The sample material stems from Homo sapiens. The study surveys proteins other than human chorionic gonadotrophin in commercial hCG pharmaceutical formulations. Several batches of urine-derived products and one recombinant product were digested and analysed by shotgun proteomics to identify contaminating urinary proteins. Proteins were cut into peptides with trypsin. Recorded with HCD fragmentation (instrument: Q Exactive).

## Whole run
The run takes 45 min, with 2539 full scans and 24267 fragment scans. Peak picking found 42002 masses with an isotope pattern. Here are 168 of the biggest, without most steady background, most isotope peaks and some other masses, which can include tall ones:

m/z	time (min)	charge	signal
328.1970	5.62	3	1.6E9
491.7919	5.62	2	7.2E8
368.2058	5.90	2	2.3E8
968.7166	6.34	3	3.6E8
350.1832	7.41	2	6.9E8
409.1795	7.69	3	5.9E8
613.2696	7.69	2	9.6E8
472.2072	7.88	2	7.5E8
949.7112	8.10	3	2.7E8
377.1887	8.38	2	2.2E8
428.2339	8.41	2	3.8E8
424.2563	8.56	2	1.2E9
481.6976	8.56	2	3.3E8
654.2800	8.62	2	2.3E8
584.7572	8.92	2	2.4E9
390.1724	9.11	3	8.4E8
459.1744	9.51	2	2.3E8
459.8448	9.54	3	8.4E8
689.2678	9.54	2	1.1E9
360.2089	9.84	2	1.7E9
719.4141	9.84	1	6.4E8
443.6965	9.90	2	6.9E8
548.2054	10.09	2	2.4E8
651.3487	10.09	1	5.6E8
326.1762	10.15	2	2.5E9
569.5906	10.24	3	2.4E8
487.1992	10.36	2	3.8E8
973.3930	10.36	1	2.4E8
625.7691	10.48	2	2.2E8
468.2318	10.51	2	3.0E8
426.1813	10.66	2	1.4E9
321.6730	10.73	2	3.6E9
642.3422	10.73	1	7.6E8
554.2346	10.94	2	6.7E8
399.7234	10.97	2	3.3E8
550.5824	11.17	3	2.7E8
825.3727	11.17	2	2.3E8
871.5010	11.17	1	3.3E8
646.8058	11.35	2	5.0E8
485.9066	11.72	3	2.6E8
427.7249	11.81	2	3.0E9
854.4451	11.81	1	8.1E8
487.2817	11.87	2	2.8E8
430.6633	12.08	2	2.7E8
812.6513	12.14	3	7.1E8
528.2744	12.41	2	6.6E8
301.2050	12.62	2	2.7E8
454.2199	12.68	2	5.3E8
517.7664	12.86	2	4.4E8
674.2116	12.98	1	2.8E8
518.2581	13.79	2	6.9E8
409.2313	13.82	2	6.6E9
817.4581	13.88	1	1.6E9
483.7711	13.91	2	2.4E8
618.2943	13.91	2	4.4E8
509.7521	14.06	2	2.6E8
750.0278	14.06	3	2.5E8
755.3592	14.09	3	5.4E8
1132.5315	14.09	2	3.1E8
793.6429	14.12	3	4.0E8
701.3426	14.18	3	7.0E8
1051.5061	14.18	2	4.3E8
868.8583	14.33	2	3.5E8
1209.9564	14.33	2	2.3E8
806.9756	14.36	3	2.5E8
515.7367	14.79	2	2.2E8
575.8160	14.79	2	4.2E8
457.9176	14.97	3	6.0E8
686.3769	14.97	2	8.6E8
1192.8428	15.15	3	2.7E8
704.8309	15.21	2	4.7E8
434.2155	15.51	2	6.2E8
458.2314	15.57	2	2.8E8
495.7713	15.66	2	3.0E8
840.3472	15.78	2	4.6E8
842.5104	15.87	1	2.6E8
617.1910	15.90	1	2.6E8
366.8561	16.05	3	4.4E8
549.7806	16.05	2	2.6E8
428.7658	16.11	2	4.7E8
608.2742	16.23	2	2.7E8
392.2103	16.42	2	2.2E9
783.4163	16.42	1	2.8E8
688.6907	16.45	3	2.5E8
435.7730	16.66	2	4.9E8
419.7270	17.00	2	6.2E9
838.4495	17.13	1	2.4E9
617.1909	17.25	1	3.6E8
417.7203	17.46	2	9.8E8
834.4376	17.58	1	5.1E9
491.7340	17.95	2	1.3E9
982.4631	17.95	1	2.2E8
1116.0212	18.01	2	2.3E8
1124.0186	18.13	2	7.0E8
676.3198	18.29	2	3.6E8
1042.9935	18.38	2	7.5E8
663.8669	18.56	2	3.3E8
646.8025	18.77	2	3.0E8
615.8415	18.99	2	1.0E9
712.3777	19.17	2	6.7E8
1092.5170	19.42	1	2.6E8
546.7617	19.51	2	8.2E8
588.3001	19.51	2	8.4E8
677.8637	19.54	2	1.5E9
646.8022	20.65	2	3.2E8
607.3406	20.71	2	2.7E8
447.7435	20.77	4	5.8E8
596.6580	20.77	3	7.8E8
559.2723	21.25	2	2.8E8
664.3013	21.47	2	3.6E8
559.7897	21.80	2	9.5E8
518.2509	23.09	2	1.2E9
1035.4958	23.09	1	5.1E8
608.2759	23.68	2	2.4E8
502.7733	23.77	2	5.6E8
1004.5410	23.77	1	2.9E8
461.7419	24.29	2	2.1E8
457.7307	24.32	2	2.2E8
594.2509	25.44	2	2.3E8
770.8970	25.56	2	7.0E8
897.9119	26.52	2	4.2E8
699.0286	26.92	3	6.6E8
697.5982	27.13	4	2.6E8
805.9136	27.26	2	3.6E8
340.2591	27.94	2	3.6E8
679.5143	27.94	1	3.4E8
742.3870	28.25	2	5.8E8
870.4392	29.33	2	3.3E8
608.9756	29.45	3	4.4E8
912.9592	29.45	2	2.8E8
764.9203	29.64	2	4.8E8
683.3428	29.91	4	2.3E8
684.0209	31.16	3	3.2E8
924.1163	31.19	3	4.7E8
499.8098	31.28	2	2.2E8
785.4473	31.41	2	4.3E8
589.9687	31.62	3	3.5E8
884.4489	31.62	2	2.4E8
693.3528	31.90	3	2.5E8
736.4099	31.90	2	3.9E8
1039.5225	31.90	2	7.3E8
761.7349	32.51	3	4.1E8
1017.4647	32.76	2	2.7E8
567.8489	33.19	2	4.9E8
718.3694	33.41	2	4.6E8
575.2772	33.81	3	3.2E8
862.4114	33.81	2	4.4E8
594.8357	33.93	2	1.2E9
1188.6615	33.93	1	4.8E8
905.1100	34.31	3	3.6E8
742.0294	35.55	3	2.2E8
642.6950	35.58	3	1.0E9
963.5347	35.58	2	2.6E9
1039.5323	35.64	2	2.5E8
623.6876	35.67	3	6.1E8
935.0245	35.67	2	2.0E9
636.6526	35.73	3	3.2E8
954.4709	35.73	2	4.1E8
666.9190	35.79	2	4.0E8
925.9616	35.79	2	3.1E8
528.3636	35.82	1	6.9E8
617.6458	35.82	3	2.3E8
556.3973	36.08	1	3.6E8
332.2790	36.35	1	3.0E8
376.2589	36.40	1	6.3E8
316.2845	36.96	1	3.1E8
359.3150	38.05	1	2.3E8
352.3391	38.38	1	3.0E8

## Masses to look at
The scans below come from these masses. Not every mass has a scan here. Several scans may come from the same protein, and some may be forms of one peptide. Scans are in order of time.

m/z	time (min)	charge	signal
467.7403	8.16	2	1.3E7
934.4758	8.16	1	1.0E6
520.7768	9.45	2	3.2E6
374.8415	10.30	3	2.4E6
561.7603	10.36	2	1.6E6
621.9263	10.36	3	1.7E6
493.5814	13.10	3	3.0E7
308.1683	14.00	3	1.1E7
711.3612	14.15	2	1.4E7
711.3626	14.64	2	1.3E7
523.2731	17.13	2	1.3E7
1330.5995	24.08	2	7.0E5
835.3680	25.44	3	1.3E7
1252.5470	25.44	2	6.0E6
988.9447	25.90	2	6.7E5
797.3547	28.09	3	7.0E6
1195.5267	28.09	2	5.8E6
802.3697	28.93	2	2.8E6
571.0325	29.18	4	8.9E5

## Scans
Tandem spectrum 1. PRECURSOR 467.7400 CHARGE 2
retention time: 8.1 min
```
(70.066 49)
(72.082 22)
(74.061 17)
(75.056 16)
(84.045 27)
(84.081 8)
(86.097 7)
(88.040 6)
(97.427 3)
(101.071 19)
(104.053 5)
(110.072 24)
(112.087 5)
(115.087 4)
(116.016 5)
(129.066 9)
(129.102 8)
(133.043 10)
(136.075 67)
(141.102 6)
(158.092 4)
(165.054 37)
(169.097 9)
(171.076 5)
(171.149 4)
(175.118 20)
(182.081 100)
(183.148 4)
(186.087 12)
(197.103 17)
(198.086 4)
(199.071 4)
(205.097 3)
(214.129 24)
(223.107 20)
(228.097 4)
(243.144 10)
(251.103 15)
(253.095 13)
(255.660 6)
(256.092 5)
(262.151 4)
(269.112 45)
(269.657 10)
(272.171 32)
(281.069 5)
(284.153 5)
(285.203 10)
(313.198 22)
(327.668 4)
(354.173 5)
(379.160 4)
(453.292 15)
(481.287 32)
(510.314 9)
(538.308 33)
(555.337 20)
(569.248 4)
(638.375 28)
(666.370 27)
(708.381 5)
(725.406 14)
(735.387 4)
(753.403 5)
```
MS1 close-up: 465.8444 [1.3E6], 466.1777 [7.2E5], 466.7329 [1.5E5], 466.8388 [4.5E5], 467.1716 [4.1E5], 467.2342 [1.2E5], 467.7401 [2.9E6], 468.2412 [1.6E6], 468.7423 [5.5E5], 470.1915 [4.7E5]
Best match: GRVPAGQSY
Chance of being right: 99%
Source protein: Fibulin-2 (FBLN2, P98095)
Labelled peaks:
```
(70.066 49) = immonium P
(72.082 22) = immonium V
(74.061 17) = ?
(75.056 16) = ?
(84.045 27) = immonium Q-NH3
(84.081 8) = ?
(86.097 7) = ?
(88.040 6) = ?
(97.427 3) = ?
(101.071 19) = immonium Q
(104.053 5) = ?
(110.072 24) = ?
(112.087 5) = immonium R-NH3
(115.087 4) = ?
(116.016 5) = ?
(129.066 9) = int(AG)
(129.102 8) = ?
(133.043 10) = ?
(136.075 67) = immonium Y
(141.102 6) = int(PA-CO)
(158.092 4) = int(GQ-CO)
(165.054 37) = ?
(169.097 9) = int(PA)
(171.076 5) = ?
(171.149 4) = ?
(175.118 20) = ?
(182.081 100) = y1
(183.148 4) = ?
(186.087 12) = int(GQ)
(197.103 17) = b2-NH3
(198.086 4) = ?
(199.071 4) = ?
(205.097 3) = ?
(214.129 24) = b2
(223.107 20) = ?
(228.097 4) = ?
(243.144 10) = ?
(251.103 15) = y2-H2O
(253.095 13) = ?
(255.660 6) = ?
(256.092 5) = ?
(262.151 4) = ?
(269.112 45) = y2
(269.657 10) = b6++
(272.171 32) = ?
(281.069 5) = ?
(284.153 5) = ?
(285.203 10) = a3
(313.198 22) = b3
(327.668 4) = ?
(354.173 5) = ?
(379.160 4) = y3-H2O
(453.292 15) = a5
(481.287 32) = b5
(510.314 9) = a6
(538.308 33) = b6
(555.337 20) = ?
(569.248 4) = ?
(638.375 28) = a7
(666.370 27) = b7
(708.381 5) = ?
(725.406 14) = a8
(735.387 4) = b8-H2O
(753.403 5) = b8
```

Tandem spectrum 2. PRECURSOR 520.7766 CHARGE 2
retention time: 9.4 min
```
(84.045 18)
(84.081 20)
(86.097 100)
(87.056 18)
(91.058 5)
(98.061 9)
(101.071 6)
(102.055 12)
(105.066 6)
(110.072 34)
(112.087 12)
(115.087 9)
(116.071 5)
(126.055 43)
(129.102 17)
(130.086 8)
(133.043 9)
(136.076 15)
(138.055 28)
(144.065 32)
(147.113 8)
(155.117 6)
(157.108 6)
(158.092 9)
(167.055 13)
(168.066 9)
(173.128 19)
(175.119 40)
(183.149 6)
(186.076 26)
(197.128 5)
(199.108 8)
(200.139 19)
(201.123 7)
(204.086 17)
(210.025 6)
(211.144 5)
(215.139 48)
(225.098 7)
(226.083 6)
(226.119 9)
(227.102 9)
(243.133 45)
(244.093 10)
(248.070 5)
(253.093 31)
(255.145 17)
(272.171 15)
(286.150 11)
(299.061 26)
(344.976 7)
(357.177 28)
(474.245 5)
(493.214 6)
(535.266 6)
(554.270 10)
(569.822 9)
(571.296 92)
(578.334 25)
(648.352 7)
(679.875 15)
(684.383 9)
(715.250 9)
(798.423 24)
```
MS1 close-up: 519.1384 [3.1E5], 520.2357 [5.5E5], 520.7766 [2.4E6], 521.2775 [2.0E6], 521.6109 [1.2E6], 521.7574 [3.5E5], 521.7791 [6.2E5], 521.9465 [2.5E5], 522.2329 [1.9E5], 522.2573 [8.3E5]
Best match: LENLPQNGR
Chance of being right: 99%
Source protein: Urokinase plasminogen activator surface receptor (PLAUR, Q03405)
Labelled peaks:
```
(84.045 18) = immonium E-H2O
(84.081 20) = ?
(86.097 100) = immonium L/I
(87.056 18) = immonium N
(91.058 5) = ?
(98.061 9) = ?
(101.071 6) = immonium Q
(102.055 12) = immonium E
(105.066 6) = ?
(110.072 34) = ?
(112.087 12) = immonium R-NH3
(115.087 9) = ?
(116.071 5) = ?
(126.055 43) = ?
(129.102 17) = ?
(130.086 8) = ?
(133.043 9) = ?
(136.076 15) = ?
(138.055 28) = ?
(144.065 32) = ?
(147.113 8) = ?
(155.117 6) = ?
(157.108 6) = y1-H2O
(158.092 9) = y1-NH3
(167.055 13) = ?
(168.066 9) = ?
(173.128 19) = ?
(175.119 40) = y1
(183.149 6) = ?
(186.076 26) = ?
(197.128 5) = ?
(199.108 8) = ?
(200.139 19) = ?
(201.123 7) = ?
(204.086 17) = ?
(210.025 6) = ?
(211.144 5) = ?
(215.139 48) = a2
(225.098 7) = ?
(226.083 6) = ?
(226.119 9) = ?
(227.102 9) = ?
(243.133 45) = b2
(244.093 10) = ?
(248.070 5) = ?
(253.093 31) = ?
(255.145 17) = ?
(272.171 15) = ?
(286.150 11) = y5++
(299.061 26) = ?
(344.976 7) = ?
(357.177 28) = b3
(474.245 5) = y4
(493.214 6) = ?
(535.266 6) = ?
(554.270 10) = y5-NH3
(569.822 9) = ?
(571.296 92) = y5
(578.334 25) = ?
(648.352 7) = ?
(679.875 15) = ?
(684.383 9) = y6
(715.250 9) = ?
(798.423 24) = y7
```

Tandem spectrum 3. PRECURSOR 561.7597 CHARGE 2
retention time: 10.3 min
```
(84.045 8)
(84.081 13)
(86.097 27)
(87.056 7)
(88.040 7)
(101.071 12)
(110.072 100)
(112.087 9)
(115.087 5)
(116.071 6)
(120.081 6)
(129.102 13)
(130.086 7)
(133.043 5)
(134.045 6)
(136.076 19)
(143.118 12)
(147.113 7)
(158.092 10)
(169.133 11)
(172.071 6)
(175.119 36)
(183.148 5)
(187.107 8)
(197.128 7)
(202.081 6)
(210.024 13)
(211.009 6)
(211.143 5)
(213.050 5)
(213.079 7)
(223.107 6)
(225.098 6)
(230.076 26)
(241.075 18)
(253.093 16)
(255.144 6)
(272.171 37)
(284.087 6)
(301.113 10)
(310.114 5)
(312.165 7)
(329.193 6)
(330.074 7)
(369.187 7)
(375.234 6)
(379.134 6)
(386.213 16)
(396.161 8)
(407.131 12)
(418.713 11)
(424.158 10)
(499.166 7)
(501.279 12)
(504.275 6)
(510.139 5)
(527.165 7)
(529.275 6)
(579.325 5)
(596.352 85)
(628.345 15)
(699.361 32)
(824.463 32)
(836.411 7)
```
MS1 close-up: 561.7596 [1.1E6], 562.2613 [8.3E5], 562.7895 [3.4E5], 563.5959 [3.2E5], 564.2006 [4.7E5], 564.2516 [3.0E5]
Best match: NGDHCPLGPGR
Chance of being right: 99%
Source protein: Growth/differentiation factor 15 (GDF15, Q99988)
Labelled peaks:
```
(84.045 8) = ?
(84.081 13) = ?
(86.097 27) = immonium L/I
(87.056 7) = a1
(88.040 7) = immonium D
(101.071 12) = ?
(110.072 100) = immonium H
(112.087 9) = immonium R-NH3
(115.087 5) = ?
(116.071 6) = ?
(120.081 6) = ?
(129.102 13) = ?
(130.086 7) = ?
(133.043 5) = ?
(134.045 6) = ?
(136.076 19) = ?
(143.118 12) = ?
(147.113 7) = ?
(158.092 10) = y1-NH3
(169.133 11) = ?
(172.071 6) = b2
(175.119 36) = y1
(183.148 5) = int(PL-CO)
(187.107 8) = ?
(197.128 7) = ?
(202.081 6) = ?
(210.024 13) = ?
(211.009 6) = ?
(211.143 5) = int(PL)
(213.050 5) = ?
(213.079 7) = int(HC-CO)
(223.107 6) = ?
(225.098 6) = int(DH-CO)
(230.076 26) = ?
(241.075 18) = int(HC)
(253.093 16) = int(DH)
(255.144 6) = ?
(272.171 37) = ?
(284.087 6) = ?
(301.113 10) = ?
(310.114 5) = int(GDH)
(312.165 7) = y3-NH3
(329.193 6) = y3
(330.074 7) = ?
(369.187 7) = y4-NH3
(375.234 6) = ?
(379.134 6) = ?
(386.213 16) = y4
(396.161 8) = a4
(407.131 12) = b4-NH3
(418.713 11) = y8++
(424.158 10) = b4
(499.166 7) = ?
(501.279 12) = ?
(504.275 6) = ?
(510.139 5) = b5-NH3
(527.165 7) = b5
(529.275 6) = ?
(579.325 5) = y6-NH3
(596.352 85) = y6
(628.345 15) = ?
(699.361 32) = y7
(824.463 32) = ?
(836.411 7) = y8
```

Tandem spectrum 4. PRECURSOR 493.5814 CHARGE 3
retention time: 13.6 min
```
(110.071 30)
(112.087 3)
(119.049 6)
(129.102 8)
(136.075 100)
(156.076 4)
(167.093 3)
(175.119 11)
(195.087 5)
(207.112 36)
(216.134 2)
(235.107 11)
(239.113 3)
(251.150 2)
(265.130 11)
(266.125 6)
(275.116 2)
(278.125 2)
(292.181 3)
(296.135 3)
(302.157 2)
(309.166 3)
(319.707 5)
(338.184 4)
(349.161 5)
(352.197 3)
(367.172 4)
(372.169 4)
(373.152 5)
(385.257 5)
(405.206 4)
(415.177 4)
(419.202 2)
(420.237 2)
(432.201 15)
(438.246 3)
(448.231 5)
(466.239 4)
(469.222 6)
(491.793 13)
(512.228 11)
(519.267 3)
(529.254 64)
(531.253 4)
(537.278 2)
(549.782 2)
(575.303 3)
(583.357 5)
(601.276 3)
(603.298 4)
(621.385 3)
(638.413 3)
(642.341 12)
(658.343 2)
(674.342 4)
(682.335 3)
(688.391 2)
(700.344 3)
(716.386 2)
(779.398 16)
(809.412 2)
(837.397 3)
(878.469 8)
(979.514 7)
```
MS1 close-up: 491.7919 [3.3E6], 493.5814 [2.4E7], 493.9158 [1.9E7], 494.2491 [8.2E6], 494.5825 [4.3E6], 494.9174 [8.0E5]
Best match: YAAGHTVHLPPC[Carbamidomethyl]R
Chance of being right: 99%
Source protein: Fibulin-2 (FBLN2, P98095)
Labelled peaks:
```
(110.071 30) = immonium H
(112.087 3) = immonium R-NH3
(119.049 6) = ?
(129.102 8) = ?
(136.075 100) = immonium Y
(156.076 4) = ?
(167.093 3) = int(GH-CO)
(175.119 11) = y1
(195.087 5) = int(GH)
(207.112 36) = a2
(216.134 2) = ?
(235.107 11) = b2
(239.113 3) = int(HT)
(251.150 2) = int(HL)
(265.130 11) = y4++
(266.125 6) = int(AGH)
(275.116 2) = ?
(278.125 2) = int(GHT-H2O)
(292.181 3) = ?
(296.135 3) = int(GHT)
(302.157 2) = ?
(309.166 3) = ?
(319.707 5) = ?
(338.184 4) = int(HTV)
(349.161 5) = ?
(352.197 3) = ?
(367.172 4) = int(AGHT)
(372.169 4) = ?
(373.152 5) = ?
(385.257 5) = ?
(405.206 4) = ?
(415.177 4) = y3-NH3
(419.202 2) = b8++
(420.237 2) = ?
(432.201 15) = y3
(438.246 3) = ?
(448.231 5) = ?
(466.239 4) = ?
(469.222 6) = ?
(491.793 13) = ?
(512.228 11) = y4-NH3
(519.267 3) = ?
(529.254 64) = y4
(531.253 4) = ?
(537.278 2) = ?
(549.782 2) = y9-H2O++
(575.303 3) = ?
(583.357 5) = ?
(601.276 3) = b6
(603.298 4) = ?
(621.385 3) = ?
(638.413 3) = ?
(642.341 12) = y5
(658.343 2) = y12++
(674.342 4) = ?
(682.335 3) = b7-H2O
(688.391 2) = ?
(700.344 3) = b7
(716.386 2) = ?
(779.398 16) = y6
(809.412 2) = ?
(837.397 3) = b8
(878.469 8) = y7
(979.514 7) = y8
```

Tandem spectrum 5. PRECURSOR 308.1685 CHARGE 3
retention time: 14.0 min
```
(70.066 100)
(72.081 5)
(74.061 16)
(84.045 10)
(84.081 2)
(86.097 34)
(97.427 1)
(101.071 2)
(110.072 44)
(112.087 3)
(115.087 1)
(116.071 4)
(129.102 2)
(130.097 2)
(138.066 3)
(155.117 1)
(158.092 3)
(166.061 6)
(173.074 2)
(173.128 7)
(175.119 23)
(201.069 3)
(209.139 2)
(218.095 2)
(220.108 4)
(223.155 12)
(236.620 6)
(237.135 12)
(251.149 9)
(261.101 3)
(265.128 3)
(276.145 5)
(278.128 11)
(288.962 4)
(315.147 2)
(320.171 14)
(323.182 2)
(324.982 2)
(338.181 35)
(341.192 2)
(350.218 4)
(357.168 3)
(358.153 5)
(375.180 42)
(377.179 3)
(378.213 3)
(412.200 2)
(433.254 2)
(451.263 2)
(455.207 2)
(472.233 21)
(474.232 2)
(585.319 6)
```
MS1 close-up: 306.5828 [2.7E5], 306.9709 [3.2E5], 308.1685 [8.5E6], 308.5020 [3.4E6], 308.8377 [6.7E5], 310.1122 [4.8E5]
Best match: PARM[Oxidation]LYR
Chance of being right: 60%
Close rivals: anything else (40%)
Labelled peaks:
```
(70.066 100) = immonium P
(72.081 5) = ?
(74.061 16) = ?
(84.045 10) = ?
(84.081 2) = ?
(86.097 34) = immonium L/I
(97.427 1) = ?
(101.071 2) = ?
(110.072 44) = ?
(112.087 3) = immonium R-NH3
(115.087 1) = ?
(116.071 4) = ?
(129.102 2) = ?
(130.097 2) = ?
(138.066 3) = ?
(155.117 1) = ?
(158.092 3) = y1-NH3
(166.061 6) = ?
(173.074 2) = ?
(173.128 7) = ?
(175.119 23) = y1
(201.069 3) = ?
(209.139 2) = ?
(218.095 2) = ?
(220.108 4) = ?
(223.155 12) = ?
(236.620 6) = b4++
(237.135 12) = ?
(251.149 9) = ?
(261.101 3) = ?
(265.128 3) = ?
(276.145 5) = ?
(278.128 11) = ?
(288.962 4) = ?
(315.147 2) = ?
(320.171 14) = y2-H2O
(323.182 2) = ?
(324.982 2) = ?
(338.181 35) = y2
(341.192 2) = ?
(350.218 4) = ?
(357.168 3) = ?
(358.153 5) = ?
(375.180 42) = int(ARM[Oxidation])
(377.179 3) = ?
(378.213 3) = ?
(412.200 2) = ?
(433.254 2) = y3-H2O
(451.263 2) = y3
(455.207 2) = b4-NH3
(472.233 21) = b4
(474.232 2) = ?
(585.319 6) = b5
```

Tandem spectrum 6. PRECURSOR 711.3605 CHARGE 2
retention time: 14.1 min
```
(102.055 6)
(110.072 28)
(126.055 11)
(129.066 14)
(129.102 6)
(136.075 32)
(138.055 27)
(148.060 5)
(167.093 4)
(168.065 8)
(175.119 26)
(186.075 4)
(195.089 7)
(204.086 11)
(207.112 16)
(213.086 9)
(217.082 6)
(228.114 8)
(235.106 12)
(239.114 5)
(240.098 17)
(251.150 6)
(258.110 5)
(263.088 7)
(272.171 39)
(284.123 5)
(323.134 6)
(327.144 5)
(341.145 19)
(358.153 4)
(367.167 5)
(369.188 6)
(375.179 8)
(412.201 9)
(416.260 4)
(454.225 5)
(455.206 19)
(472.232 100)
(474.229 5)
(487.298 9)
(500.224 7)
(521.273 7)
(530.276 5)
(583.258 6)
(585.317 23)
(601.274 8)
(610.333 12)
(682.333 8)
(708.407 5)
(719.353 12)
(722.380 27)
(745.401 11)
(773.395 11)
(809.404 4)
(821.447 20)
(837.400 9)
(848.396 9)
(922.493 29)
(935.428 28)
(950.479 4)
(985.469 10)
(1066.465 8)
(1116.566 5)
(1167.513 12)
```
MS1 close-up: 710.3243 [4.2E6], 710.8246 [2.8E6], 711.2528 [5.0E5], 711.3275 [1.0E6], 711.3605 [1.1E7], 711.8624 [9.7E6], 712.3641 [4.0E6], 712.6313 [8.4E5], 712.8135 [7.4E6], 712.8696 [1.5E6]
Relative to scan 4, the neutral mass is about 57.02 Da lighter. Recurring here: that scan's b2, b6, b8 and y1. Moved by the same mass: scan 4's y3 to 375.179, y4 to 472.232, y5 to 585.317, y6 to 722.380, y7 to 821.447.
Best match: YAAGHTVHLPPCR
Chance of being right: 99%
Source protein: Fibulin-2 (FBLN2, P98095)
Labelled peaks:
```
(102.055 6) = ?
(110.072 28) = immonium H
(126.055 11) = ?
(129.066 14) = int(AG)
(129.102 6) = ?
(136.075 32) = immonium Y
(138.055 27) = ?
(148.060 5) = ?
(167.093 4) = int(GH-CO)
(168.065 8) = ?
(175.119 26) = y1
(186.075 4) = ?
(195.089 7) = int(GH)
(204.086 11) = ?
(207.112 16) = a2
(213.086 9) = ?
(217.082 6) = ?
(228.114 8) = ?
(235.106 12) = b2
(239.114 5) = int(HT)
(240.098 17) = ?
(251.150 6) = int(HL)
(258.110 5) = ?
(263.088 7) = ?
(272.171 39) = ?
(284.123 5) = ?
(323.134 6) = ?
(327.144 5) = ?
(341.145 19) = ?
(358.153 4) = y3-NH3
(367.167 5) = ?
(369.188 6) = ?
(375.179 8) = y3
(412.201 9) = ?
(416.260 4) = ?
(454.225 5) = y4-H2O
(455.206 19) = y4-NH3
(472.232 100) = y4
(474.229 5) = ?
(487.298 9) = ?
(500.224 7) = b5
(521.273 7) = y9-H2O++
(530.276 5) = y9++
(583.258 6) = b6-H2O
(585.317 23) = y5
(601.274 8) = b6
(610.333 12) = ?
(682.333 8) = b7-H2O
(708.407 5) = ?
(719.353 12) = ?
(722.380 27) = y6
(745.401 11) = ?
(773.395 11) = ?
(809.404 4) = a8
(821.447 20) = y7
(837.400 9) = b8
(848.396 9) = ?
(922.493 29) = y8
(935.428 28) = ?
(950.479 4) = b9
(985.469 10) = ?
(1066.465 8) = ?
(1116.566 5) = y10
(1167.513 12) = ?
```

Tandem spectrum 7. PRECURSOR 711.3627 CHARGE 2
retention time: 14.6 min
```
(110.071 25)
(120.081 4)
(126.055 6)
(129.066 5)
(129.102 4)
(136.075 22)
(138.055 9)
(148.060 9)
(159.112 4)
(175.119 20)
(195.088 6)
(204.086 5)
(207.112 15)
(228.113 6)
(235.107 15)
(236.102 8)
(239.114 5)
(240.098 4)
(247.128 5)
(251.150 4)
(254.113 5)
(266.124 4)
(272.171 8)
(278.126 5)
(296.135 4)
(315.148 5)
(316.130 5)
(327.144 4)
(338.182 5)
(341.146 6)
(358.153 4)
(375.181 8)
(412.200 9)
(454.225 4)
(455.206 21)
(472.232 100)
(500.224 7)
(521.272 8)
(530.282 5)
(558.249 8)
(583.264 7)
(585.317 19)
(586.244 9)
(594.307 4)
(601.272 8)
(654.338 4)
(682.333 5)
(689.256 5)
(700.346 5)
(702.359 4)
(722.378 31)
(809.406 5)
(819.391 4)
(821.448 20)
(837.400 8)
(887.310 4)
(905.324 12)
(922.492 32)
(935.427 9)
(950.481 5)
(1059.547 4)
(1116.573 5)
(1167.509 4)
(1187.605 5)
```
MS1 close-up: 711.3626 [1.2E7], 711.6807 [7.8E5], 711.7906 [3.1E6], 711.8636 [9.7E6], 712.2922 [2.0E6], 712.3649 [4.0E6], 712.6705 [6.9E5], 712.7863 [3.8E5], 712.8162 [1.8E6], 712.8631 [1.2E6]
Same precursor as scan 6. Shared peaks include scan 6's y3, y4, y5, y6, y7, y8, y9++ and y10.
Best match: YAAGHTVHLPPCR
Chance of being right: 99%
Source protein: Fibulin-2 (FBLN2, P98095)
Labelled peaks:
```
(110.071 25) = immonium H
(120.081 4) = ?
(126.055 6) = ?
(129.066 5) = int(AG)
(129.102 4) = ?
(136.075 22) = immonium Y
(138.055 9) = ?
(148.060 9) = ?
(159.112 4) = ?
(175.119 20) = y1
(195.088 6) = int(GH)
(204.086 5) = ?
(207.112 15) = a2
(228.113 6) = ?
(235.107 15) = b2
(236.102 8) = ?
(239.114 5) = int(HT)
(240.098 4) = ?
(247.128 5) = ?
(251.150 4) = int(HL)
(254.113 5) = ?
(266.124 4) = int(AGH)
(272.171 8) = ?
(278.126 5) = y2
(296.135 4) = int(GHT)
(315.148 5) = ?
(316.130 5) = ?
(327.144 4) = ?
(338.182 5) = int(HTV)
(341.146 6) = ?
(358.153 4) = y3-NH3
(375.181 8) = y3
(412.200 9) = ?
(454.225 4) = y4-H2O
(455.206 21) = y4-NH3
(472.232 100) = y4
(500.224 7) = b5
(521.272 8) = y9-H2O++
(530.282 5) = y9++
(558.249 8) = ?
(583.264 7) = b6-H2O
(585.317 19) = y5
(586.244 9) = ?
(594.307 4) = y11++
(601.272 8) = b6
(654.338 4) = ?
(682.333 5) = b7-H2O
(689.256 5) = ?
(700.346 5) = b7
(702.359 4) = parent-H2O++
(722.378 31) = y6
(809.406 5) = a8
(819.391 4) = b8-H2O
(821.448 20) = y7
(837.400 8) = b8
(887.310 4) = ?
(905.324 12) = ?
(922.492 32) = y8
(935.427 9) = ?
(950.481 5) = b9
(1059.547 4) = y9
(1116.573 5) = y10
(1167.509 4) = ?
(1187.605 5) = y11
```

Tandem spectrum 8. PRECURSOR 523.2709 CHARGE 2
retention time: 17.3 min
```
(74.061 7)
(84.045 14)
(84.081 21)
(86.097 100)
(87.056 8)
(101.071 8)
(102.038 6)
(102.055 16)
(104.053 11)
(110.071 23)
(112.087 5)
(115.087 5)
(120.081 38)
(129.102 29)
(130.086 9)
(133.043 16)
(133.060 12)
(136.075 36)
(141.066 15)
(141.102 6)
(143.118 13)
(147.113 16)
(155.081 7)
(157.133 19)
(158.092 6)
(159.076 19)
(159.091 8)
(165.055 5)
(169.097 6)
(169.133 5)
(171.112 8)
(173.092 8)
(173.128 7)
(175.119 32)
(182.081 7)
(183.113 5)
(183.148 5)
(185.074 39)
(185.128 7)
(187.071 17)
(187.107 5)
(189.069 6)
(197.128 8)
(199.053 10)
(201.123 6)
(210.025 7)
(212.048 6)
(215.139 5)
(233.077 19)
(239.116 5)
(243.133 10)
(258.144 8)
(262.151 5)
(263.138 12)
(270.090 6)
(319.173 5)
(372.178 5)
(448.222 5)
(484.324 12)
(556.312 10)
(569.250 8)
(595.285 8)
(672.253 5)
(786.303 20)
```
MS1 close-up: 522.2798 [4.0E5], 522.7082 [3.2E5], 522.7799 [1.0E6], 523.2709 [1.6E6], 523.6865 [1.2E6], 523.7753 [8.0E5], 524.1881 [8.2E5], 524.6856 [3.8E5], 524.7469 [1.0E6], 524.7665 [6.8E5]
Best match: GEELELVEK
Chance of being right: 25%
Close rivals: anything else (75%)
Source protein: Urokinase plasminogen activator surface receptor (PLAUR, Q03405), if the peptide is right
Labelled peaks:
```
(74.061 7) = ?
(84.045 14) = immonium E-H2O
(84.081 21) = immonium K-NH3
(86.097 100) = immonium L/I
(87.056 8) = ?
(101.071 8) = ?
(102.038 6) = ?
(102.055 16) = immonium E
(104.053 11) = ?
(110.071 23) = ?
(112.087 5) = ?
(115.087 5) = ?
(120.081 38) = ?
(129.102 29) = y1-H2O
(130.086 9) = y1-NH3
(133.043 16) = ?
(133.060 12) = ?
(136.075 36) = ?
(141.066 15) = ?
(141.102 6) = ?
(143.118 13) = ?
(147.113 16) = y1
(155.081 7) = ?
(157.133 19) = ?
(158.092 6) = ?
(159.076 19) = a2
(159.091 8) = ?
(165.055 5) = ?
(169.097 6) = ?
(169.133 5) = ?
(171.112 8) = ?
(173.092 8) = ?
(173.128 7) = ?
(175.119 32) = ?
(182.081 7) = ?
(183.113 5) = ?
(183.148 5) = ?
(185.074 39) = ?
(185.128 7) = ?
(187.071 17) = b2
(187.107 5) = ?
(189.069 6) = ?
(197.128 8) = ?
(199.053 10) = ?
(201.123 6) = ?
(210.025 7) = ?
(212.048 6) = ?
(215.139 5) = ?
(233.077 19) = ?
(239.116 5) = ?
(243.133 10) = ?
(258.144 8) = y2-H2O
(262.151 5) = ?
(263.138 12) = ?
(270.090 6) = ?
(319.173 5) = ?
(372.178 5) = int(EEL)
(448.222 5) = ?
(484.324 12) = ?
(556.312 10) = ?
(569.250 8) = ?
(595.285 8) = ?
(672.253 5) = ?
(786.303 20) = ?
```

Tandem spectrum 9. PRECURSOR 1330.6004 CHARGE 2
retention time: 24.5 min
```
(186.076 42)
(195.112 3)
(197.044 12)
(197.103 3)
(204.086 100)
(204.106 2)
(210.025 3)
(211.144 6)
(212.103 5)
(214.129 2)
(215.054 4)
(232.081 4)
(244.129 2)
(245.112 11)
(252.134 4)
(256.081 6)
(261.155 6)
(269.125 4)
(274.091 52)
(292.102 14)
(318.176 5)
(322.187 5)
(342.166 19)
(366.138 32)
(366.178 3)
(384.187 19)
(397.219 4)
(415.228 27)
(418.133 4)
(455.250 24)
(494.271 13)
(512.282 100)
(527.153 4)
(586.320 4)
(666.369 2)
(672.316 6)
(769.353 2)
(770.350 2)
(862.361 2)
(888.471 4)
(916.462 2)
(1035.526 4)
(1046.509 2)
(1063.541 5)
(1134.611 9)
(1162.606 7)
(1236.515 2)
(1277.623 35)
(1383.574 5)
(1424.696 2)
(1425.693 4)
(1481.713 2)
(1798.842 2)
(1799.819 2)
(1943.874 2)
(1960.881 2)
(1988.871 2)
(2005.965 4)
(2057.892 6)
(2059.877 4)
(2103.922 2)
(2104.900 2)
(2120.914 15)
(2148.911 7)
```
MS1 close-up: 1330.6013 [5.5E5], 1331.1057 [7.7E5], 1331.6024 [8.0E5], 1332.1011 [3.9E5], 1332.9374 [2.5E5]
Best match: RVPAGQSYFVDFGSTEC[Carbamidomethyl]SC[Carbamidomethyl]PPGGGK
Chance of being right: 80%
Close rivals: RVPAGQSYFVDGFSTEC[Carbamidomethyl]SC[Carbamidomethyl]PPGGGK (5%)
Two adjacent residues could be the other way round.
Source protein: Fibulin-2 (FBLN2, P98095), if the peptide is right
Labelled peaks under the best match:
```
(186.076 42) = ?
(195.112 3) = ?
(197.044 12) = ?
(197.103 3) = ?
(204.086 100) = ?
(204.106 2) = ?
(210.025 3) = ?
(211.144 6) = ?
(212.103 5) = int(PGG)
(214.129 2) = ?
(215.054 4) = ?
(232.081 4) = ?
(244.129 2) = y3-NH3
(245.112 11) = ?
(252.134 4) = int(PPG)
(256.081 6) = ?
(261.155 6) = y3
(269.125 4) = int(PGGG)
(274.091 52) = ?
(292.102 14) = ?
(318.176 5) = y4
(322.187 5) = ?
(342.166 19) = ?
(366.138 32) = ?
(366.178 3) = int(PPGGG)
(384.187 19) = ?
(397.219 4) = ?
(415.228 27) = y5
(418.133 4) = ?
(455.250 24) = ?
(494.271 13) = ?
(512.282 100) = y6
(527.153 4) = ?
(586.320 4) = ?
(666.369 2) = ?
(672.316 6) = y7
(769.353 2) = ?
(770.350 2) = ?
(862.361 2) = ?
(888.471 4) = ?
(916.462 2) = ?
(1035.526 4) = ?
(1046.509 2) = ?
(1063.541 5) = ?
(1134.611 9) = ?
(1162.606 7) = ?
(1236.515 2) = ?
(1277.623 35) = ?
(1383.574 5) = ?
(1424.696 2) = b13
(1425.693 4) = b13 M+1
(1481.713 2) = ?
(1798.842 2) = ?
(1799.819 2) = ?
(1943.874 2) = ?
(1960.881 2) = a18
(1988.871 2) = b18
(2005.965 4) = ?
(2057.892 6) = ?
(2059.877 4) = ?
(2103.922 2) = ?
(2104.900 2) = ?
(2120.914 15) = a19
(2148.911 7) = b19
```

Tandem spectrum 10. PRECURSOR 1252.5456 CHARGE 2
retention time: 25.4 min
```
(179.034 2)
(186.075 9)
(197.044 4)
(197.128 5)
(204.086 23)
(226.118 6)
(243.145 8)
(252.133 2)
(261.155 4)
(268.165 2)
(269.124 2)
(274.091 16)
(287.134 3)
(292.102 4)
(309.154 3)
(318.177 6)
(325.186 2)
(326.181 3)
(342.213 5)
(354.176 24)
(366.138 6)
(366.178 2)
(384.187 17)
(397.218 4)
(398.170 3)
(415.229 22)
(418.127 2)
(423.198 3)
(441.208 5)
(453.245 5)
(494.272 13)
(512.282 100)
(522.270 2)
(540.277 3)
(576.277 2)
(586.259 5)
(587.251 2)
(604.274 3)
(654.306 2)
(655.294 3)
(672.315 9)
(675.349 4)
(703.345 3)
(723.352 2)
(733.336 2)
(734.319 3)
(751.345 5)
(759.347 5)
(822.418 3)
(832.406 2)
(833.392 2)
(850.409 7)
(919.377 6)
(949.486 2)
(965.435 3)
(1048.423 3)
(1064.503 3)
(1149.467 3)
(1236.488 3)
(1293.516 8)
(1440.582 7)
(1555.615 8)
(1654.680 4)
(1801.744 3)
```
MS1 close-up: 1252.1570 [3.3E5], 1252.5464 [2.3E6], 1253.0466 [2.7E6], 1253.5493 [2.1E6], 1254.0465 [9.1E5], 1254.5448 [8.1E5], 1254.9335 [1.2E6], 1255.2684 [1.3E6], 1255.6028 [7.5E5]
Best match: VPAGQSYFVDFGSTEC[Carbamidomethyl]SC[Carbamidomethyl]PPGGGK
Chance of being right: 99%
Source protein: Fibulin-2 (FBLN2, P98095)
Labelled peaks:
```
(179.034 2) = ?
(186.075 9) = ?
(197.044 4) = ?
(197.128 5) = b2
(204.086 23) = ?
(226.118 6) = int(PAG)
(243.145 8) = y3-H2O
(252.133 2) = int(PPG)
(261.155 4) = y3
(268.165 2) = b3
(269.124 2) = int(PGGG)
(274.091 16) = ?
(287.134 3) = ?
(292.102 4) = ?
(309.154 3) = int(PPGG)
(318.177 6) = y4
(325.186 2) = b4
(326.181 3) = ?
(342.213 5) = ?
(354.176 24) = int(PAGQ)
(366.138 6) = ?
(366.178 2) = int(PPGGG)
(384.187 17) = ?
(397.218 4) = ?
(398.170 3) = int(SYF)
(415.229 22) = y5
(418.127 2) = ?
(423.198 3) = ?
(441.208 5) = int(PAGQS)
(453.245 5) = b5
(494.272 13) = ?
(512.282 100) = y6
(522.270 2) = b6-H2O
(540.277 3) = b6
(576.277 2) = ?
(586.259 5) = ?
(587.251 2) = ?
(604.274 3) = int(PAGQSY)
(654.306 2) = ?
(655.294 3) = y7-NH3
(672.315 9) = y7
(675.349 4) = a7
(703.345 3) = b7
(723.352 2) = ?
(733.336 2) = ?
(734.319 3) = ?
(751.345 5) = ?
(759.347 5) = y8
(822.418 3) = a8
(832.406 2) = b8-H2O
(833.392 2) = b8-NH3
(850.409 7) = b8
(919.377 6) = y9
(949.486 2) = b9
(965.435 3) = ?
(1048.423 3) = y10
(1064.503 3) = b10
(1149.467 3) = y11
(1236.488 3) = y12
(1293.516 8) = y13
(1440.582 7) = y14
(1555.615 8) = y15
(1654.680 4) = y16
(1801.744 3) = y17
```

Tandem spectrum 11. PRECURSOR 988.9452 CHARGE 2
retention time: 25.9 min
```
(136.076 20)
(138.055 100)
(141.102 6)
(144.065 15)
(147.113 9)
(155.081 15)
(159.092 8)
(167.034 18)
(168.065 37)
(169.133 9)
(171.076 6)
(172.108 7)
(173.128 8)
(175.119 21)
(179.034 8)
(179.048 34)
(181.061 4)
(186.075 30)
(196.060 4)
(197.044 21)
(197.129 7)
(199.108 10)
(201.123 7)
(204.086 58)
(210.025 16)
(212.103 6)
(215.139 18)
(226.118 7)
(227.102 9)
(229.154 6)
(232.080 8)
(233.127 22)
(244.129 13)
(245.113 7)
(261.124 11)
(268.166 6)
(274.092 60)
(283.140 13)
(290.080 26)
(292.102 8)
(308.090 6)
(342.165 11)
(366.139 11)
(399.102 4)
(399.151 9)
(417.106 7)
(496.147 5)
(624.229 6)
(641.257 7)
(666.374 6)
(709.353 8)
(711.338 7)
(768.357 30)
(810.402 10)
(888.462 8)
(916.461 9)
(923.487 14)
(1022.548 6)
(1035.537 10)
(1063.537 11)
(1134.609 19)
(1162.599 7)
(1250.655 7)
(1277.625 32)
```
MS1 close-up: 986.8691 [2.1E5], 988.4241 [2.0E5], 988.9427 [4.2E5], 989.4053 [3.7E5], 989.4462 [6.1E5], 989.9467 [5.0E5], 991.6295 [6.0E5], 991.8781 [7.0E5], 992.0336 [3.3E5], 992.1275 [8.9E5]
Best match: GRVPAGQSYFVDFGSTEC[Carbamidomethyl]
Chance of being right: 90%
Source protein: Fibulin-2 (FBLN2, P98095)
Labelled peaks:
```
(136.076 20) = immonium Y
(138.055 100) = ?
(141.102 6) = ?
(144.065 15) = ?
(147.113 9) = ?
(155.081 15) = ?
(159.092 8) = ?
(167.034 18) = ?
(168.065 37) = ?
(169.133 9) = ?
(171.076 6) = ?
(172.108 7) = ?
(173.128 8) = ?
(175.119 21) = ?
(179.034 8) = ?
(179.048 34) = y1
(181.061 4) = ?
(186.075 30) = ?
(196.060 4) = ?
(197.044 21) = ?
(197.129 7) = ?
(199.108 10) = ?
(201.123 7) = ?
(204.086 58) = ?
(210.025 16) = ?
(212.103 6) = ?
(215.139 18) = ?
(226.118 7) = ?
(227.102 9) = ?
(229.154 6) = ?
(232.080 8) = ?
(233.127 22) = ?
(244.129 13) = ?
(245.113 7) = ?
(261.124 11) = ?
(268.166 6) = ?
(274.092 60) = ?
(283.140 13) = ?
(290.080 26) = y2-H2O
(292.102 8) = ?
(308.090 6) = y2
(342.165 11) = ?
(366.139 11) = ?
(399.102 4) = ?
(399.151 9) = ?
(417.106 7) = ?
(496.147 5) = ?
(624.229 6) = ?
(641.257 7) = ?
(666.374 6) = ?
(709.353 8) = ?
(711.338 7) = ?
(768.357 30) = ?
(810.402 10) = ?
(888.462 8) = a9
(916.461 9) = b9
(923.487 14) = ?
(1022.548 6) = ?
(1035.537 10) = a10
(1063.537 11) = b10
(1134.609 19) = a11
(1162.599 7) = b11
(1250.655 7) = ?
(1277.625 32) = b12
```

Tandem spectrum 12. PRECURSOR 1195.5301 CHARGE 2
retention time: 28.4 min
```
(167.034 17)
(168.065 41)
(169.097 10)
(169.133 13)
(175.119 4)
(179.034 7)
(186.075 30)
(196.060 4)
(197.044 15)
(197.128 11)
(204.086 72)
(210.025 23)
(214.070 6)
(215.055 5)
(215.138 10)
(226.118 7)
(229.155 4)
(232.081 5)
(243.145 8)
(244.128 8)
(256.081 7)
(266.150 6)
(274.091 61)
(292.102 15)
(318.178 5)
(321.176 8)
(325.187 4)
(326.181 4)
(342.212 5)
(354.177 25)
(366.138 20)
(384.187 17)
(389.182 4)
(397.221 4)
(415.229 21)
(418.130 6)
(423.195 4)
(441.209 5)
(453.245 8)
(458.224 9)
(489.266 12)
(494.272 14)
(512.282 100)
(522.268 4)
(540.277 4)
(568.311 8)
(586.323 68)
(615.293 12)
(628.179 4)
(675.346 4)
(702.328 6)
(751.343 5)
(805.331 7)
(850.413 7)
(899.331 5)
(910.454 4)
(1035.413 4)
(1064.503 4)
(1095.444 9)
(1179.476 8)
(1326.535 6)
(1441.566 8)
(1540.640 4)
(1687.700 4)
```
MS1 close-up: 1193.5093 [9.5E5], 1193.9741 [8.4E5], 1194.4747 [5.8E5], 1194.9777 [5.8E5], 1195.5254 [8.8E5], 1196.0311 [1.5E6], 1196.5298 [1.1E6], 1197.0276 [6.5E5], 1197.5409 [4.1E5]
Compared with scan 10, this peptide measures about 114.03 Da lighter. Recurring here: scan 10's b4, b5, b6, b8, b10, y4, y5 and y6. Shifted by that mass: scan 10's y9 to 805.331, y11 to 1035.413, y13 to 1179.476, y14 to 1326.535, y15 to 1441.566.
Best match: VPAGQSYFVDFGSTECSCPPGGGK
Chance of being right: 99%
Source protein: Fibulin-2 (FBLN2, P98095)
Labelled peaks:
```
(167.034 17) = ?
(168.065 41) = ?
(169.097 10) = ?
(169.133 13) = a2
(175.119 4) = ?
(179.034 7) = ?
(186.075 30) = ?
(196.060 4) = ?
(197.044 15) = ?
(197.128 11) = b2
(204.086 72) = ?
(210.025 23) = ?
(214.070 6) = ?
(215.055 5) = ?
(215.138 10) = ?
(226.118 7) = int(PAG)
(229.155 4) = ?
(232.081 5) = ?
(243.145 8) = y3-H2O
(244.128 8) = y3-NH3
(256.081 7) = ?
(266.150 6) = ?
(274.091 61) = ?
(292.102 15) = ?
(318.178 5) = y4
(321.176 8) = ?
(325.187 4) = b4
(326.181 4) = ?
(342.212 5) = ?
(354.177 25) = int(PAGQ)
(366.138 20) = ?
(384.187 17) = ?
(389.182 4) = ?
(397.221 4) = ?
(415.229 21) = y5
(418.130 6) = ?
(423.195 4) = ?
(441.209 5) = int(PAGQS)
(453.245 8) = b5
(458.224 9) = ?
(489.266 12) = ?
(494.272 14) = ?
(512.282 100) = y6
(522.268 4) = b6-H2O
(540.277 4) = b6
(568.311 8) = ?
(586.323 68) = ?
(615.293 12) = y7
(628.179 4) = ?
(675.346 4) = ?
(702.328 6) = y8
(751.343 5) = ?
(805.331 7) = y9
(850.413 7) = b8
(899.331 5) = ?
(910.454 4) = ?
(1035.413 4) = y11
(1064.503 4) = b10
(1095.444 9) = ?
(1179.476 8) = y13
(1326.535 6) = y14
(1441.566 8) = y15
(1540.640 4) = y16
(1687.700 4) = y17
```

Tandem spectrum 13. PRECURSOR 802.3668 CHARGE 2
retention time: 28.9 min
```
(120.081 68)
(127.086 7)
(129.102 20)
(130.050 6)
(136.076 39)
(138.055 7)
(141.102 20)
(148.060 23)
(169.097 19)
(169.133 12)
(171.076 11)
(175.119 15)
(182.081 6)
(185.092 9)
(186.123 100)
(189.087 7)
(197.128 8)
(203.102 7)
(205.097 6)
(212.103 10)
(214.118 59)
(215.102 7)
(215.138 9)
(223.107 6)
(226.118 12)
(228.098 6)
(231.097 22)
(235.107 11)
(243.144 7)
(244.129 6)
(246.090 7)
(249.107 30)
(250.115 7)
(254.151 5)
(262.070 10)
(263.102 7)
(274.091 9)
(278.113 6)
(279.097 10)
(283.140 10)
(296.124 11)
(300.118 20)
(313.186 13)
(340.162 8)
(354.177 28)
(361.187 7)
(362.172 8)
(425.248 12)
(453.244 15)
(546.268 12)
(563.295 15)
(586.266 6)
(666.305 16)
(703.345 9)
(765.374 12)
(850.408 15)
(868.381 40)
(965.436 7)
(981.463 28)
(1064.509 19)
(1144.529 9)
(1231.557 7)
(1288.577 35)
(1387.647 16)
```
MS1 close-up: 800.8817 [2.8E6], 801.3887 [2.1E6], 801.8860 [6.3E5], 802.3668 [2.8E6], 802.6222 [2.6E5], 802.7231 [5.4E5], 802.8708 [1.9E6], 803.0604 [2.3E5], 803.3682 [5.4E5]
Against scan 12, this peptide measures about 786.33 Da lighter. Recurring here: that scan's b2, b5, b8 and b10.
Best match: VPAGQSYFVDFGSTE
Chance of being right: 99%
Source protein: Fibulin-2 (FBLN2, P98095)
Labelled peaks:
```
(120.081 68) = immonium F
(127.086 7) = ?
(129.102 20) = ?
(130.050 6) = y1-H2O
(136.076 39) = immonium Y
(138.055 7) = ?
(141.102 20) = ?
(148.060 23) = y1
(169.097 19) = ?
(169.133 12) = a2
(171.076 11) = ?
(175.119 15) = ?
(182.081 6) = ?
(185.092 9) = ?
(186.123 100) = ?
(189.087 7) = ?
(197.128 8) = b2
(203.102 7) = ?
(205.097 6) = ?
(212.103 10) = ?
(214.118 59) = ?
(215.102 7) = ?
(215.138 9) = ?
(223.107 6) = ?
(226.118 12) = int(PAG)
(228.098 6) = ?
(231.097 22) = y2-H2O
(235.107 11) = ?
(243.144 7) = ?
(244.129 6) = ?
(246.090 7) = ?
(249.107 30) = y2
(250.115 7) = ?
(254.151 5) = ?
(262.070 10) = ?
(263.102 7) = ?
(274.091 9) = ?
(278.113 6) = ?
(279.097 10) = ?
(283.140 10) = ?
(296.124 11) = ?
(300.118 20) = ?
(313.186 13) = ?
(340.162 8) = ?
(354.177 28) = int(PAGQ)
(361.187 7) = ?
(362.172 8) = int(FVD)
(425.248 12) = a5
(453.244 15) = b5
(546.268 12) = ?
(563.295 15) = ?
(586.266 6) = ?
(666.305 16) = ?
(703.345 9) = b7
(765.374 12) = ?
(850.408 15) = b8
(868.381 40) = ?
(965.436 7) = ?
(981.463 28) = ?
(1064.509 19) = b10
(1144.529 9) = ?
(1231.557 7) = ?
(1288.577 35) = ?
(1387.647 16) = ?
```

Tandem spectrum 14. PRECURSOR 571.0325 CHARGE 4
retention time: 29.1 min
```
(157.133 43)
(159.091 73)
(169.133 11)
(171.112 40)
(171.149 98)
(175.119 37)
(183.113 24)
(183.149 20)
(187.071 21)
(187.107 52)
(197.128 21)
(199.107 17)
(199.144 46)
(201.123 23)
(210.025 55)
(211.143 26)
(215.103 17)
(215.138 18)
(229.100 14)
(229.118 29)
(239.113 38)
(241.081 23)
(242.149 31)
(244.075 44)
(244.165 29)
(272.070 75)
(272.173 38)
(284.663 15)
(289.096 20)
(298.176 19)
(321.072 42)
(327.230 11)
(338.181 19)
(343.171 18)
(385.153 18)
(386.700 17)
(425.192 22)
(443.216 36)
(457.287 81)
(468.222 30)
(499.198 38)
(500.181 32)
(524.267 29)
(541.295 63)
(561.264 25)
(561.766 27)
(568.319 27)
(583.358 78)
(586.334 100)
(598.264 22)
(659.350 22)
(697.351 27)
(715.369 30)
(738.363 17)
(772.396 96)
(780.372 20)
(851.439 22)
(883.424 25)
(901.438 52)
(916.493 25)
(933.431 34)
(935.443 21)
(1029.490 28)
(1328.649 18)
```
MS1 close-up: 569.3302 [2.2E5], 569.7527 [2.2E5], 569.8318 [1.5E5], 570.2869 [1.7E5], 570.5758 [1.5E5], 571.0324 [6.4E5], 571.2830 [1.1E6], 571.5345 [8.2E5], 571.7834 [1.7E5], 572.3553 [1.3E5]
Best match: QC[Carbamidomethyl]LDVVTHWIQEGEEGRPK
Chance of being right: 99%
Source protein: Urokinase plasminogen activator surface receptor (PLAUR, Q03405)
Labelled peaks:
```
(157.133 43) = ?
(159.091 73) = immonium W
(169.133 11) = ?
(171.112 40) = ?
(171.149 98) = int(VV-CO)
(175.119 37) = ?
(183.113 24) = int(VT-H2O)
(183.149 20) = ?
(187.071 21) = int(EG)
(187.107 52) = int(DV-CO)
(197.128 21) = ?
(199.107 17) = ?
(199.144 46) = int(VV)
(201.123 23) = int(VT)
(210.025 55) = ?
(211.143 26) = ?
(215.103 17) = int(DV)
(215.138 18) = ?
(229.100 14) = ?
(229.118 29) = int(LD)
(239.113 38) = int(TH)
(241.081 23) = ?
(242.149 31) = int(IQ)
(244.075 44) = ?
(244.165 29) = y2
(272.070 75) = b2-NH3
(272.173 38) = ?
(284.663 15) = y5-H2O++
(289.096 20) = b2
(298.176 19) = ?
(321.072 42) = ?
(327.230 11) = ?
(338.181 19) = int(VTH)
(343.171 18) = int(EGR)
(385.153 18) = b3-NH3
(386.700 17) = y7++
(425.192 22) = int(THW)
(443.216 36) = ?
(457.287 81) = y4
(468.222 30) = b8-H2O++
(499.198 38) = b4-H2O
(500.181 32) = b4-NH3
(524.267 29) = ?
(541.295 63) = ?
(561.264 25) = b9-H2O++
(561.766 27) = b9-H2O++ M+1
(568.319 27) = y5-H2O
(583.358 78) = ?
(586.334 100) = y5
(598.264 22) = b5-H2O
(659.350 22) = ?
(697.351 27) = y6-H2O
(715.369 30) = y6
(738.363 17) = ?
(772.396 96) = y7
(780.372 20) = ?
(851.439 22) = ?
(883.424 25) = y8-H2O
(901.438 52) = y8
(916.493 25) = ?
(933.431 34) = ?
(935.443 21) = b8-H2O
(1029.490 28) = y9
(1328.649 18) = y11
```

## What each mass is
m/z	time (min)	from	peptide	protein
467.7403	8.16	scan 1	GRVPAGQSY	FBLN2
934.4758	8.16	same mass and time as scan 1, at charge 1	GRVPAGQSY	FBLN2
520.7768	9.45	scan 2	LENLPQNGR	PLAUR
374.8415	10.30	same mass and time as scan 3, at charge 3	NGDHCPLGPGR	GDF15
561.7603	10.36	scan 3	NGDHCPLGPGR	GDF15
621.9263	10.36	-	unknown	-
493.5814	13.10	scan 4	YAAGHTVHLPPC[Carbamidomethyl]R	FBLN2
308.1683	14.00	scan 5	PARM[Oxidation]LYR (uncertain)	-
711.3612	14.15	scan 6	YAAGHTVHLPPCR	FBLN2
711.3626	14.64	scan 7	YAAGHTVHLPPCR	FBLN2
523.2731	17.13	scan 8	GEELELVEK (only a guess)	PLAUR, if the peptide is right
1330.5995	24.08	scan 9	RVPAGQSYFVDFGSTEC[Carbamidomethyl]SC[Carbamidomethyl]PPGGGK (uncertain)	FBLN2, if the peptide is right
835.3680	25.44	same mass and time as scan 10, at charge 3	VPAGQSYFVDFGSTEC[Carbamidomethyl]SC[Carbamidomethyl]PPGGGK	FBLN2
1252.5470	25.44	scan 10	VPAGQSYFVDFGSTEC[Carbamidomethyl]SC[Carbamidomethyl]PPGGGK	FBLN2
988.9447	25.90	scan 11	GRVPAGQSYFVDFGSTEC[Carbamidomethyl]	FBLN2
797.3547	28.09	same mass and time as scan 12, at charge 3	VPAGQSYFVDFGSTECSCPPGGGK	FBLN2
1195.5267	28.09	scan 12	VPAGQSYFVDFGSTECSCPPGGGK	FBLN2
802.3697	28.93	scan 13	VPAGQSYFVDFGSTE	FBLN2
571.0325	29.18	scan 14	QC[Carbamidomethyl]LDVVTHWIQEGEEGRPK	PLAUR

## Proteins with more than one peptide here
- Scans 1, 4, 6, 7, 10, 11, 12 and 13: 5 peptides of Fibulin-2 (FBLN2, P98095). These scans cover residues 81-106 and 146-158 of its 1184 residues. Scan 9 may belong here too.
- Scans 2 and 14: 2 peptides of Urokinase plasminogen activator surface receptor (PLAUR, Q03405). These scans cover residues 143-161 and 206-214 of its 335 residues. Scan 8 may belong here too.